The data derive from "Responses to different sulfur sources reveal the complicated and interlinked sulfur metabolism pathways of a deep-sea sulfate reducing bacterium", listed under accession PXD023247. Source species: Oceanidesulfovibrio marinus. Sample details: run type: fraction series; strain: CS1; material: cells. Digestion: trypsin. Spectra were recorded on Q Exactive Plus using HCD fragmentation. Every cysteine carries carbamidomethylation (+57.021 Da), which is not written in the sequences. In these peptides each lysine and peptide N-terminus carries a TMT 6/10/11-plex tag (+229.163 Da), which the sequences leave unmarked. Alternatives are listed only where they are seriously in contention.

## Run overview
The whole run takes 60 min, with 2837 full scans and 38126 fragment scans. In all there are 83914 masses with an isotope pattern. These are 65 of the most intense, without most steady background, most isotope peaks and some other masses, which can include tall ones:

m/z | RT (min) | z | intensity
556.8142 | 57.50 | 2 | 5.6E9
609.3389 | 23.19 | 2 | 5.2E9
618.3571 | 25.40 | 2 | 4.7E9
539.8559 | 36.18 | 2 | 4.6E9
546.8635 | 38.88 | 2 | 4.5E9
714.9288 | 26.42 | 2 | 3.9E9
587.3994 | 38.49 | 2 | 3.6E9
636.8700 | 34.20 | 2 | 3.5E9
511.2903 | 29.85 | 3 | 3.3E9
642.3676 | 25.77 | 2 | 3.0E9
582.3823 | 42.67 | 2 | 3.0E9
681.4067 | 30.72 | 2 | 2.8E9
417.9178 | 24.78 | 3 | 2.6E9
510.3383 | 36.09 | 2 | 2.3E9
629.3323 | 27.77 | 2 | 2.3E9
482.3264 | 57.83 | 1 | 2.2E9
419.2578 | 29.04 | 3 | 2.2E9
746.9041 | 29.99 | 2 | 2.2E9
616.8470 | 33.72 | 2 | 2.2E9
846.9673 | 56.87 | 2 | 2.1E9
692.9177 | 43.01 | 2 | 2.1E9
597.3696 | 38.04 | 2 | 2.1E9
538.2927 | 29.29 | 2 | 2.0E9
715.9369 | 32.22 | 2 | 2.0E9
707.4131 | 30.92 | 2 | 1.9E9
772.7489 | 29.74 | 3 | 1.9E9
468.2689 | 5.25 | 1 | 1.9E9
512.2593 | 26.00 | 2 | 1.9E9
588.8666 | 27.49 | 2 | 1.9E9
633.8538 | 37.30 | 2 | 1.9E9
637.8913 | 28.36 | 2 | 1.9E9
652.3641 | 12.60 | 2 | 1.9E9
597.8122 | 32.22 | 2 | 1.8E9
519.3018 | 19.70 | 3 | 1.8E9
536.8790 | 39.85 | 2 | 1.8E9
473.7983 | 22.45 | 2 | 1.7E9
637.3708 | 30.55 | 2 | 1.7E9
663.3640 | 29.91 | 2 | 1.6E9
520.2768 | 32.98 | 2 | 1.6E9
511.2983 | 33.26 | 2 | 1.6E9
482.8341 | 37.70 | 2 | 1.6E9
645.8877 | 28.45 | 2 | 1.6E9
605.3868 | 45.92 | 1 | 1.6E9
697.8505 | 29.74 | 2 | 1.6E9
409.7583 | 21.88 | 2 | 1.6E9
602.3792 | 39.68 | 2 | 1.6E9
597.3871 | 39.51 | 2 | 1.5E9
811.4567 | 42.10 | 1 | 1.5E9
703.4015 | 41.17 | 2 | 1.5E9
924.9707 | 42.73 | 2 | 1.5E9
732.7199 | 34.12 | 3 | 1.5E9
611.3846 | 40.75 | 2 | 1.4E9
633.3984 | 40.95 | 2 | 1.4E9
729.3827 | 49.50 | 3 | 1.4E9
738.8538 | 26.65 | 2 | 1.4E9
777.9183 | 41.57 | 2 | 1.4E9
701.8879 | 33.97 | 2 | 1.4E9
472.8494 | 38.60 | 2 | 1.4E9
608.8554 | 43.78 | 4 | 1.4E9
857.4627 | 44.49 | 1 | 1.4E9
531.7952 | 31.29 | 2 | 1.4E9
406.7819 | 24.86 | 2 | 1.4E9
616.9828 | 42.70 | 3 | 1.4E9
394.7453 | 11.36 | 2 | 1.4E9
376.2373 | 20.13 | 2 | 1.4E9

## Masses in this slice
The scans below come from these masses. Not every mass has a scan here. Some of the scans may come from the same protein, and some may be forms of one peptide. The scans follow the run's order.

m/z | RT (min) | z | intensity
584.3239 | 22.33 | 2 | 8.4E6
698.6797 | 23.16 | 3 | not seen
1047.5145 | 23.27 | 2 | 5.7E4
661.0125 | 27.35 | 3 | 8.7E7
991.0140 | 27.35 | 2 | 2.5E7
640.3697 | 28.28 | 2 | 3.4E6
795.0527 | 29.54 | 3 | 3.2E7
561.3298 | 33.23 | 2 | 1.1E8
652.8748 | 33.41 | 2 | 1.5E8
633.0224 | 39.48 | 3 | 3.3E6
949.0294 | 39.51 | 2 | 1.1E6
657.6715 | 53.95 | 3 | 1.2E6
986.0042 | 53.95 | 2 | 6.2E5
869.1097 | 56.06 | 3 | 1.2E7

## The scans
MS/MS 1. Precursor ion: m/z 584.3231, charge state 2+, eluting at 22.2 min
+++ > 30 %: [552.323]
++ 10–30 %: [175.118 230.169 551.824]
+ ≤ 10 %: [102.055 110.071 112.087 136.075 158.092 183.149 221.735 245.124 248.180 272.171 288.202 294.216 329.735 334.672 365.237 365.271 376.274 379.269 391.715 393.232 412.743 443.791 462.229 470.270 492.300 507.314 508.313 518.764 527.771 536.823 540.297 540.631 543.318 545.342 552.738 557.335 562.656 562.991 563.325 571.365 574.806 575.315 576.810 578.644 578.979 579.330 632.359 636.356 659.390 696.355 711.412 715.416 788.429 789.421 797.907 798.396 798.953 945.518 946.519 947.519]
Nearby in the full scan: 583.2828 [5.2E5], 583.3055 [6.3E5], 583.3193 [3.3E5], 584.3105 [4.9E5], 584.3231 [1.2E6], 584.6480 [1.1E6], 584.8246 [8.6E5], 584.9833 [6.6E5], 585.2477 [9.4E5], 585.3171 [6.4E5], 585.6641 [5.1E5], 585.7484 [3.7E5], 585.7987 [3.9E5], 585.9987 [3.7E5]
Proposed sequence: YVGM[Oxidation]PLSR
How sure: fairly confident
From: Molybdopterin molybdenumtransferase (E8L03_13745, A0ABX6NH19)
Fragment assignments: y1 at 175.118, b1 at 393.232, b2 at 492.300, b4 at 696.355, y1-17 at 158.092, y2-17 at 245.124, y7-64 at 711.412, b4-64 at 632.359, a1 at 365.237, p-64^2 at 552.323, p-18^2 at 575.315, imm. R-17 at 112.087, imm. Y at 136.075, cleaved tag at 230.169

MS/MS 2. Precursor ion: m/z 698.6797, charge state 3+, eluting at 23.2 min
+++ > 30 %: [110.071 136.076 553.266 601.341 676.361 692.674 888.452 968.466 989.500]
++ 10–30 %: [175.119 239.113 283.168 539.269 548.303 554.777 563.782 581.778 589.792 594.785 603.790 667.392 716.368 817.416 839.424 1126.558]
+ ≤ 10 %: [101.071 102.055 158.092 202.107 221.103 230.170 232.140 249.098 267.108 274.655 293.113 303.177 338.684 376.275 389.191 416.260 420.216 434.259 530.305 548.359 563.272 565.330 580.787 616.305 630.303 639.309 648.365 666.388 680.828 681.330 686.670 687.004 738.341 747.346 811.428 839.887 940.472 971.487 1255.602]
Proposed sequence: GFNQYEHTATDANLAGR
How sure: confident
From: PAS domain-containing protein (E8L03_03635, A0ABX6NBV5)
Fragment assignments: y1 at 175.119, y2 at 232.140, y3 at 303.177, y4 at 416.260, y5 at 530.305, y6 at 601.341, y7 at 716.368, y8 at 817.416, y9 at 888.452, y10 at 989.500, y11 at 1126.558, y11^2 at 563.782, y12 at 1255.602, b2 at 434.259, b3 at 548.303, b4 at 676.361, b5 at 839.424, b6 at 968.466, b7^2 at 553.266, b8^2 at 603.790, b9^2 at 639.309, b11^2 at 747.346, b13^2 at 839.887, y1-17 at 158.092, y10-18 at 971.487, y11-18^2 at 554.777, b8-18^2 at 594.785, b9-18^2 at 630.303, b10-18^2 at 680.828, b11-18^2 at 738.341, a4 at 648.365, a5 at 811.428, a6 at 940.472, p-18^3 at 692.674, HT-18 internal at 221.103, HT internal at 239.113, EH-18 internal at 249.098, EH internal at 267.108, YE internal at 293.113, imm. Q at 101.071, imm. E at 102.055, imm. H at 110.071, imm. Y at 136.076, cleaved tag at 230.170, b10-18^2 13C at 681.330

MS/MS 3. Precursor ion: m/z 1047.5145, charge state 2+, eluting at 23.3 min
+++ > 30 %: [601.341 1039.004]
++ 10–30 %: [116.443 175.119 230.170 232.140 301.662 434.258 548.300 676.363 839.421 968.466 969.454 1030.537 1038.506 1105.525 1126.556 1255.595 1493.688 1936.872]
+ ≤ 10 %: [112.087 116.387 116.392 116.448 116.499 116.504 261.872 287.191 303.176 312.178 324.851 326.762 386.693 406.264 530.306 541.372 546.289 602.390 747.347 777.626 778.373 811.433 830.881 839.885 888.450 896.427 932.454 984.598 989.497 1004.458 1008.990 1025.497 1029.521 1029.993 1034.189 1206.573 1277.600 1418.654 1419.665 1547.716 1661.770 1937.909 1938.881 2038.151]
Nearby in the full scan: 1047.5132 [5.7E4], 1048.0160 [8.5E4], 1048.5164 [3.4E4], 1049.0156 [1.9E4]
The same neutral mass as scan 2, in a different charge state and at about the same time. The peaks in common include scan 2's y2, y3, y5, y6, y9, y10, y11 and y12.
Proposed sequence: GFNQYEHTATDANLAGR
How sure: confident
From: PAS domain-containing protein (E8L03_03635, A0ABX6NBV5)
Fragment assignments: y1 at 175.119, y2 at 232.140, y3 at 303.176, y5 at 530.306, y6 at 601.341, y9 at 888.450, y10 at 989.497, y11 at 1126.556, y12 at 1255.595, y13 at 1418.654, y15^2 at 830.881, b1 at 287.191, b2 at 434.258, b3 at 548.300, b4 at 676.363, b5 at 839.421, b6 at 968.466, b7 at 1105.525, b8 at 1206.573, b9 at 1277.600, b11 at 1493.688, b11^2 at 747.347, b13^2 at 839.885, b14^2 at 896.427, a2 at 406.264, a5 at 811.433, p-18^2 at 1038.506, p-17^2 at 1039.004, imm. R-17 at 112.087, cleaved tag at 230.170, y13 13C at 1419.665

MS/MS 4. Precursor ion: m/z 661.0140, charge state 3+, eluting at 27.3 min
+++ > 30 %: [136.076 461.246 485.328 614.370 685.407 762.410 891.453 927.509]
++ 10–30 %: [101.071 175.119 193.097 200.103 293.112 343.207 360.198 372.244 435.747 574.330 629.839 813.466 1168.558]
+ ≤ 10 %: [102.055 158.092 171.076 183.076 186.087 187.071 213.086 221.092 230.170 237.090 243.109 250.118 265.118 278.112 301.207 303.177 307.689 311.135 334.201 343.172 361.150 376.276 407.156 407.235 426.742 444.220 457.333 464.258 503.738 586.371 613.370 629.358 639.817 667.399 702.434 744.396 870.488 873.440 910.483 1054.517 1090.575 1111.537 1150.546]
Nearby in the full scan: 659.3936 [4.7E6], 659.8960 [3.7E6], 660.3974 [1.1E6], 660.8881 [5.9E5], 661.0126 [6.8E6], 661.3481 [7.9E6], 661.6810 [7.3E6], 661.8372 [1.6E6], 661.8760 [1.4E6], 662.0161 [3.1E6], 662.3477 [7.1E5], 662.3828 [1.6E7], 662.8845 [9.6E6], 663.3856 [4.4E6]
Proposed sequence: AAIEAQGGYETSLTGQR
How sure: confident
From: Molybdopterin molybdenumtransferase (E8L03_13745, A0ABX6NH19)
Fragment assignments: y1 at 175.119, y2 at 303.177, y3 at 360.198, y4 at 461.246, y5 at 574.330, y7 at 762.410, y8 at 891.453, y9 at 1054.517, y10 at 1111.537, y11 at 1168.558, b1 at 301.207, b2 at 372.244, b3 at 485.328, b4 at 614.370, b5 at 685.407, b6 at 813.466, b7 at 870.488, b8 at 927.509, b9 at 1090.575, y1-17 at 158.092, y3-17 at 343.172, y4-17 at 444.220, y7-18 at 744.396, y8-18 at 873.440, y11-18 at 1150.546, b5-18 at 667.399, b8-17 at 910.483, a3 at 457.333, QG internal at 186.087, GY-28 internal at 193.097, AQ internal at 200.103, GY internal at 221.092, QGG internal at 243.109, YE-28 internal at 265.118, GGY internal at 278.112, YE internal at 293.112, GGYE internal at 407.156, imm. Q at 101.071, imm. E at 102.055, imm. Y at 136.076, cleaved tag at 230.170

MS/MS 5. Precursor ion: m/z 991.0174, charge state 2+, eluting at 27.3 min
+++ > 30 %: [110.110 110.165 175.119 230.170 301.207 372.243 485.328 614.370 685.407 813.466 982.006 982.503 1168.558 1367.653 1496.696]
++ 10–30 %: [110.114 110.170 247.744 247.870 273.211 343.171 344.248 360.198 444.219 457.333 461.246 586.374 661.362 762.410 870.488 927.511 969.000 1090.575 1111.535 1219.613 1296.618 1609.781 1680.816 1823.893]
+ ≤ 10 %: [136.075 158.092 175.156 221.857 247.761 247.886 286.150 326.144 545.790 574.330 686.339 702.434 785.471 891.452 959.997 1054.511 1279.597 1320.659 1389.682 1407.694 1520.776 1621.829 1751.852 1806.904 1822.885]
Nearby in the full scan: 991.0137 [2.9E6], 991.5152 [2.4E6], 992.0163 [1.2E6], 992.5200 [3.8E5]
The same neutral mass as scan 4, at another charge and at about the same time. Shared peaks include scan 4's y3, y4, y5, y7, y8, y9, y10 and y11.
Proposed sequence: AAIEAQGGYETSLTGQR
How sure: confident
From: Molybdopterin molybdenumtransferase (E8L03_13745, A0ABX6NH19)
Fragment assignments: y1 at 175.119, y3 at 360.198, y4 at 461.246, y5 at 574.330, y6 at 661.362, y7 at 762.410, y8 at 891.452, y9 at 1054.511, y10 at 1111.535, y11 at 1168.558, y12 at 1296.618, y13 at 1367.653, y14 at 1496.696, y15 at 1609.781, y16 at 1680.816, b1 at 301.207, b2 at 372.243, b3 at 485.328, b4 at 614.370, b5 at 685.407, b6 at 813.466, b7 at 870.488, b8 at 927.511, b9 at 1090.575, b10 at 1219.613, b11 at 1320.659, b12 at 1407.694, b13 at 1520.776, b14 at 1621.829, b16 at 1806.904, y1-17 at 158.092, y2-17 at 286.150, y3-17 at 343.171, y4-17 at 444.219, y12-17 at 1279.597, b12-18 at 1389.682, a1 at 273.211, a2 at 344.248, a3 at 457.333, a4 at 586.374, a6 at 785.471, p-18^2 at 982.006, p-17^2 at 982.503, imm. Y at 136.075, cleaved tag at 230.170

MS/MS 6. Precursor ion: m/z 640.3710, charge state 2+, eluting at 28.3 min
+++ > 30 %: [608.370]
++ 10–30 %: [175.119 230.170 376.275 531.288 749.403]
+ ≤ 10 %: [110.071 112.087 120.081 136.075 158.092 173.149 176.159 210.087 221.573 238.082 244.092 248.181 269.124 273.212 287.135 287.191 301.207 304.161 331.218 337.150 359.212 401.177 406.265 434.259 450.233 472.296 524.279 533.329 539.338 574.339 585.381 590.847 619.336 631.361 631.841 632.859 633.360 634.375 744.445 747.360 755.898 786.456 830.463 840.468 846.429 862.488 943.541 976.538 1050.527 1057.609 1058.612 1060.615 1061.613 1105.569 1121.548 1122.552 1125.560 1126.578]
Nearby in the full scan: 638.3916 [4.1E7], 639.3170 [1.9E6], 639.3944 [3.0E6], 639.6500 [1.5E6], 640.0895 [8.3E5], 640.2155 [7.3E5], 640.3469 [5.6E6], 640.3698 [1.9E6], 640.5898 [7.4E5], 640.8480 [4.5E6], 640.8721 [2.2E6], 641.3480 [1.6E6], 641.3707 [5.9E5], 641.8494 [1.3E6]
Proposed sequence: ELLGM[Oxidation]DK
How sure: fairly confident
From: PAS domain-containing protein (E8L03_03635, A0ABX6NBV5)
Fragment assignments: y1 at 376.275, b1 at 359.212, b2 at 472.296, b3 at 585.381, y3-64 at 574.339, y5-64 at 744.445, b6-64 at 840.468, a1 at 331.218, p-64^2 at 608.370, p-18^2 at 631.361, cleaved tag at 230.170
Likely also present: GFVTDINER, 2+, precursor 640.35. Ions: y1 at 175.119, y2 at 304.161, b2 at 434.259, y4 at 531.288, b3 at 533.329, b4 at 634.375, y6 at 747.360, b5 at 749.403, y7 at 846.429, b6 at 862.488, b8 at 1105.569

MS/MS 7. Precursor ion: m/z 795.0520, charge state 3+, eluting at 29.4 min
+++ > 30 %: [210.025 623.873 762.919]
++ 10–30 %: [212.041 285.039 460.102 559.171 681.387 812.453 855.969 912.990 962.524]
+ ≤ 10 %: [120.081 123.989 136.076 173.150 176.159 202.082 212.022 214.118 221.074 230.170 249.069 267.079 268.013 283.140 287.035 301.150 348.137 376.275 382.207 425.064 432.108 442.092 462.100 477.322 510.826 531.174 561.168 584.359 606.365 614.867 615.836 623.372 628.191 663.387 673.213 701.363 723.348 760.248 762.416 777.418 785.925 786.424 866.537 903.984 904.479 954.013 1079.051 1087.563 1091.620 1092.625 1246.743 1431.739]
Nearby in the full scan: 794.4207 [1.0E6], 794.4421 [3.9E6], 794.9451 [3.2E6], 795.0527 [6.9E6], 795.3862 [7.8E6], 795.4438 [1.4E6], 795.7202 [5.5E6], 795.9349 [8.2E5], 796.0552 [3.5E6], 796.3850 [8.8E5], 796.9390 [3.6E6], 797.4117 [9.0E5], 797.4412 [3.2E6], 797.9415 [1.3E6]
Proposed sequence: not identified

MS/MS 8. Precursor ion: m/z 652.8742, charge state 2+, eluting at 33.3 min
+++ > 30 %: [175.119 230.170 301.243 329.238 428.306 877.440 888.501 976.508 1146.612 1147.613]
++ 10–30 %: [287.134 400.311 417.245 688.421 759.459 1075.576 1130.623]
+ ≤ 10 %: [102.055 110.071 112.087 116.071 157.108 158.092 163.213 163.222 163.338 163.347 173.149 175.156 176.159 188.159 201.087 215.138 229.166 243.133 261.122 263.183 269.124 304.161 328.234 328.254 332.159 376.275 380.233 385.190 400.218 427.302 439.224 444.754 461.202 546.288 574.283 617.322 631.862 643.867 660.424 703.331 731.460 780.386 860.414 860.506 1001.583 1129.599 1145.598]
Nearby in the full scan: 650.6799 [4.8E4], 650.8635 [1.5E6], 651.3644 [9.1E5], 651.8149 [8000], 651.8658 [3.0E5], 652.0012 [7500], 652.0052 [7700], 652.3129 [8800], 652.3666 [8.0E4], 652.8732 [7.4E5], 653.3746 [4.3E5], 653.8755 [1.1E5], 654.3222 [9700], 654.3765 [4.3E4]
Proposed sequence: VVPYAEIER
How sure: confident
From: Bacterial Pleckstrin homology domain-containing protein (DQK91_21245, A0A6P1Z9W7)
Fragment assignments: y1 at 175.119, y2 at 304.161, y3 at 417.245, y4 at 546.288, y5 at 617.322, y6 at 780.386, y7 at 877.440, y7^2 at 439.224, y8 at 976.508, b1 at 329.238, b2 at 428.306, b4 at 688.421, b5 at 759.459, b6 at 888.501, b7 at 1001.583, b8 at 1130.623, y1-18 at 157.108, y1-17 at 158.092, y2-17 at 287.134, y3-17 at 400.218, y7-17 at 860.414, a1 at 301.243, a2 at 400.311, a4 at 660.424, a5 at 731.460, a6 at 860.506, p-18^2 at 643.867, AE internal at 201.087, EI-28 internal at 215.138, EI internal at 243.133, PY internal at 261.122, PYA internal at 332.159, PYAE internal at 461.202, PYAEI internal at 574.283, PYAEIE internal at 703.331, imm. E at 102.055, imm. R-17 at 112.087, cleaved tag at 230.170

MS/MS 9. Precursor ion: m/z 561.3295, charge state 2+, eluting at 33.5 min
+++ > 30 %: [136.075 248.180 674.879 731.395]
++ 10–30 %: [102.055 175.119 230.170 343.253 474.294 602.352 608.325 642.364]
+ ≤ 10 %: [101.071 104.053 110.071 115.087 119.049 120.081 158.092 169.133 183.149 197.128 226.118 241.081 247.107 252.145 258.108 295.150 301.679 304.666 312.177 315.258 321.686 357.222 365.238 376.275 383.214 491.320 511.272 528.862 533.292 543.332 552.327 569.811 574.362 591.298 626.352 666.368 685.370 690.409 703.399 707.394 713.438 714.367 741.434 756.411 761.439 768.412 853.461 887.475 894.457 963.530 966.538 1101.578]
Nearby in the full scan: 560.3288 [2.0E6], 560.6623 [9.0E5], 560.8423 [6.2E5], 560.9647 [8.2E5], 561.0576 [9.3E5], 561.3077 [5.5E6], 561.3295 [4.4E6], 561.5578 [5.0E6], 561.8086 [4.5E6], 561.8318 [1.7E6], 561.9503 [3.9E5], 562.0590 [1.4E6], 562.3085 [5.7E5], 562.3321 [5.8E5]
Proposed sequence: EALFAVSR
How sure: fairly confident
From: Bacterial Pleckstrin homology domain-containing protein (DQK91_21245, A0A6P1Z9W7)
Fragment assignments: y1 at 175.119, b3 at 543.332, b4 at 690.409, b5 at 761.439, y1-17 at 158.092, p-18^2 at 552.327, imm. E at 102.055, imm. F at 120.081, cleaved tag at 230.170

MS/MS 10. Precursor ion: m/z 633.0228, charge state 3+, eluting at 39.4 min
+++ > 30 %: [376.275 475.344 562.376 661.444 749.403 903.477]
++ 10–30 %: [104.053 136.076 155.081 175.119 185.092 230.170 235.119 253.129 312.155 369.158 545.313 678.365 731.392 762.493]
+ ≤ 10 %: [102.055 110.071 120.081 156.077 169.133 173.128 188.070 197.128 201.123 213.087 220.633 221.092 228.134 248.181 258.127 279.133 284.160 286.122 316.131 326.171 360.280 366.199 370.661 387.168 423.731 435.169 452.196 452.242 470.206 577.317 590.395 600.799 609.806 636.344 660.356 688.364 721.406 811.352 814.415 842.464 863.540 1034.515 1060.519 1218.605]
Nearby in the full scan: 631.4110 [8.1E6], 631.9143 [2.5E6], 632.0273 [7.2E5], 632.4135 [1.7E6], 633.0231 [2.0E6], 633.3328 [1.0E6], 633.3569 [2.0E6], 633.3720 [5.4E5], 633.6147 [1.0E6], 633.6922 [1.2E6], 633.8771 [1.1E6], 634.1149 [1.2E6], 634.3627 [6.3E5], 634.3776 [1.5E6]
Proposed sequence: FAETAPGMTTVSVK
How sure: confident
From: DUF3568 family protein (DQK91_10785, A0A6P1ZHF4)
Fragment assignments: y1 at 376.275, y2 at 475.344, y3 at 562.376, y4 at 661.444, y5 at 762.493, y6 at 863.540, b3 at 577.317, b4 at 678.365, b5 at 749.403, b7 at 903.477, b8 at 1034.515, b4-18 at 660.356, b5-18 at 731.392, b10-18 at 1218.605, a5 at 721.406, PG internal at 155.081, TV-28 internal at 173.128, TV internal at 201.123, PGM internal at 286.122, PGMT internal at 387.168, imm. E at 102.055, imm. M at 104.053, imm. F at 120.081, cleaved tag at 230.170

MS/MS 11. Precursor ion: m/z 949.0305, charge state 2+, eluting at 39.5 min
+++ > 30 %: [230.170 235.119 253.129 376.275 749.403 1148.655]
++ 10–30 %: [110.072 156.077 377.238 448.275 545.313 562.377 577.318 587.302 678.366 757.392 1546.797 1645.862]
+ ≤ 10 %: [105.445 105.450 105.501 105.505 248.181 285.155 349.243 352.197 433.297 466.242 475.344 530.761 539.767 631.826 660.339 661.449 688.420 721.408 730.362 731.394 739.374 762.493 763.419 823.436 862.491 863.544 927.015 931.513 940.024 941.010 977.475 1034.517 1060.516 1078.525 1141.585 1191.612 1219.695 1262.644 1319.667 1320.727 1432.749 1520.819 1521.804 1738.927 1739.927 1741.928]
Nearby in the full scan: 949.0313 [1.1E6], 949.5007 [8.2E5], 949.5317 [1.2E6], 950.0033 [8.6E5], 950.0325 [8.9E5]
Same neutral mass as scan 10, in a different charge state and at about the same time. Shared peaks include that scan's b5, b8, y1, y2, y3, y4, y5 and y6.
Proposed sequence: FAETAPGMTTVSVK
How sure: confident
From: DUF3568 family protein (DQK91_10785, A0A6P1ZHF4)
Fragment assignments: y1 at 376.275, y2 at 475.344, y3 at 562.377, y4 at 661.449, y5 at 762.493, y6 at 863.544, y9 at 1148.655, y10 at 1219.695, y13 at 1520.819, b1 at 377.238, b2 at 448.275, b3 at 577.318, b4 at 678.366, b5 at 749.403, b8 at 1034.517, y12-17 at 1432.749, b5-18 at 731.394, a1 at 349.243, a5 at 721.408, p-18^2 at 940.024, cleaved tag at 230.170

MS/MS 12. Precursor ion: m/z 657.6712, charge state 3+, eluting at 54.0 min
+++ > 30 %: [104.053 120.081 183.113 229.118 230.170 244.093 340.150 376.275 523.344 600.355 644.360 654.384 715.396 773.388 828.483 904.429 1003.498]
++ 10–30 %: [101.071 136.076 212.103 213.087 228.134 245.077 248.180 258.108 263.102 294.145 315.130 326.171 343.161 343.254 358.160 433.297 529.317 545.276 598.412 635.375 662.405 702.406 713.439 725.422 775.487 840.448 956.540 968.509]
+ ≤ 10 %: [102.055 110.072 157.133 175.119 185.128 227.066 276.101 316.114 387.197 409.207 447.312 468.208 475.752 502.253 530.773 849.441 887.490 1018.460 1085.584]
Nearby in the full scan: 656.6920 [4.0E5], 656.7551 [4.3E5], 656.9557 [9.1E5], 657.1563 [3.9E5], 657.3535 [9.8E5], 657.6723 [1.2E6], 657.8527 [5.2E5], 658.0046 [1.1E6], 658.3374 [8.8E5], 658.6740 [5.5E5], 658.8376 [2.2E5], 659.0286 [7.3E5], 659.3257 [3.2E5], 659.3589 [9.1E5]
Proposed sequence: EDALDMVQDAMFK
How sure: confident
From: RNA polymerase sigma factor (E8L03_08750, A0ABX6NEJ9)
Fragment assignments: y1 at 376.275, y2 at 523.344, y3 at 654.384, y4 at 725.422, y5 at 840.448, y6 at 968.509, b3 at 545.276, b5 at 773.388, b6 at 904.429, b7 at 1003.498, y6-18^2 at 475.752, AL-28 internal at 157.133, AL internal at 185.128, VQ internal at 228.134, LD internal at 229.118, QD internal at 244.093, QDA internal at 315.130, VQD internal at 343.161, imm. Q at 101.071, imm. E at 102.055, imm. M at 104.053, imm. F at 120.081, cleaved tag at 230.170

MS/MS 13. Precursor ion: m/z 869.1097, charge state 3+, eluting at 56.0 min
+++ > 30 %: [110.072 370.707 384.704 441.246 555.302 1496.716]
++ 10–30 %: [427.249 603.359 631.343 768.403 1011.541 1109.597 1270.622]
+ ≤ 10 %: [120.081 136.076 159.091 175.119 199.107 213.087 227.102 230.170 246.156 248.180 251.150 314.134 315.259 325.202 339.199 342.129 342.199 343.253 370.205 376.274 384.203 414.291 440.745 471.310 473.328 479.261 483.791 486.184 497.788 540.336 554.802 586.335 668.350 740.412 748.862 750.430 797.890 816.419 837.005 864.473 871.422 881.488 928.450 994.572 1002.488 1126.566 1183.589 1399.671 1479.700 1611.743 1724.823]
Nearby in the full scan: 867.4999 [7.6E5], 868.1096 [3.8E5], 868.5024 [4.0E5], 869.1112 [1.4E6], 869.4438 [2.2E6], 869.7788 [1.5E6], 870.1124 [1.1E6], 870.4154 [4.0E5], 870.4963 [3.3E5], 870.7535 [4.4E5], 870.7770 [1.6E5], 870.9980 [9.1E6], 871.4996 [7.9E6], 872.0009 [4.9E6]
Proposed sequence: LAGCHLLDPESGDFNFPFLAR
How sure: confident
From: Molybdopterin molybdenumtransferase (E8L03_13745, A0ABX6NH19)
Fragment assignments: y1 at 175.119, y2 at 246.156, y5 at 603.359, y6 at 750.430, y7 at 864.473, y8 at 1011.541, y9 at 1126.566, y10 at 1183.589, y11 at 1270.622, y12 at 1399.671, y13 at 1496.716, y13^2 at 748.862, y14 at 1611.743, y15 at 1724.823, b1 at 343.253, b2 at 414.291, b3 at 471.310, b4 at 631.343, b5 at 768.403, b5^2 at 384.704, b6 at 881.488, b6^2 at 441.246, b7 at 994.572, b7^2 at 497.788, b8 at 1109.597, b8^2 at 555.302, b10^2 at 668.350, b13^2 at 797.890, b14^2 at 871.422, b15^2 at 928.450, y5-17 at 586.335, y13-17 at 1479.700, a1 at 315.259, a5 at 740.412, PE-28 internal at 199.107, DP internal at 213.087, PE internal at 227.102, HL internal at 251.150, PES internal at 314.134, DPE internal at 342.129, HLLD internal at 479.261, PESGD internal at 486.184, imm. H at 110.072, imm. F at 120.081, cleaved tag at 230.170

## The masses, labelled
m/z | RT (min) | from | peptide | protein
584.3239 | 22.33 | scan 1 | YVGM[Oxidation]PLSR | Molybdopterin molybdenumtransferase (A0ABX6NH19)
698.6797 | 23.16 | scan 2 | GFNQYEHTATDANLAGR | PAS domain-containing protein (A0ABX6NBV5)
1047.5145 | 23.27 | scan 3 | GFNQYEHTATDANLAGR | PAS domain-containing protein (A0ABX6NBV5)
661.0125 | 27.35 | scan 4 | AAIEAQGGYETSLTGQR | Molybdopterin molybdenumtransferase (A0ABX6NH19)
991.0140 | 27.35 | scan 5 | AAIEAQGGYETSLTGQR | Molybdopterin molybdenumtransferase (A0ABX6NH19)
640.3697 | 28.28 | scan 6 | ELLGM[Oxidation]DK | PAS domain-containing protein (A0ABX6NBV5)
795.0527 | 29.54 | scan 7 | unlabelled | -
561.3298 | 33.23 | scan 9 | EALFAVSR | Bacterial Pleckstrin homology domain-containing protein (A0A6P1Z9W7)
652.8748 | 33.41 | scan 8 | VVPYAEIER | Bacterial Pleckstrin homology domain-containing protein (A0A6P1Z9W7)
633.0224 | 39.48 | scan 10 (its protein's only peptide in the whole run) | FAETAPGMTTVSVK | DUF3568 family protein (A0A6P1ZHF4) (rests on one peptide)
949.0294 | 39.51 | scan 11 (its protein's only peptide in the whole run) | FAETAPGMTTVSVK | DUF3568 family protein (A0A6P1ZHF4) (rests on one peptide)
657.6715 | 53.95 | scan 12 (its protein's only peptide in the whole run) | EDALDMVQDAMFK | RNA polymerase sigma factor (A0ABX6NEJ9) (rests on one peptide)
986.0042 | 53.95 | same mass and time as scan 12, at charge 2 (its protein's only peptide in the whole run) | EDALDMVQDAMFK | RNA polymerase sigma factor (A0ABX6NEJ9) (rests on one peptide)
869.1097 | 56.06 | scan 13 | LAGCHLLDPESGDFNFPFLAR | Molybdopterin molybdenumtransferase (A0ABX6NH19)

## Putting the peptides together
- Scans 1, 4, 5 and 13: 3 peptides of Molybdopterin molybdenumtransferase (E8L03_13745, A0ABX6NH19). These scans cover residues 370-377, 469-489 and 633-649 of its 659 residues.
- Scans 2, 3 and 6: 2 peptides of PAS domain-containing protein (E8L03_03635, A0ABX6NBV5). These scans cover residues 47-63 and 449-455 of its 820 residues.
- Scans 8 and 9: 2 peptides of Bacterial Pleckstrin homology domain-containing protein (DQK91_21245, A0A6P1Z9W7). These scans cover residues 90-98 and 140-147 of its 180 residues.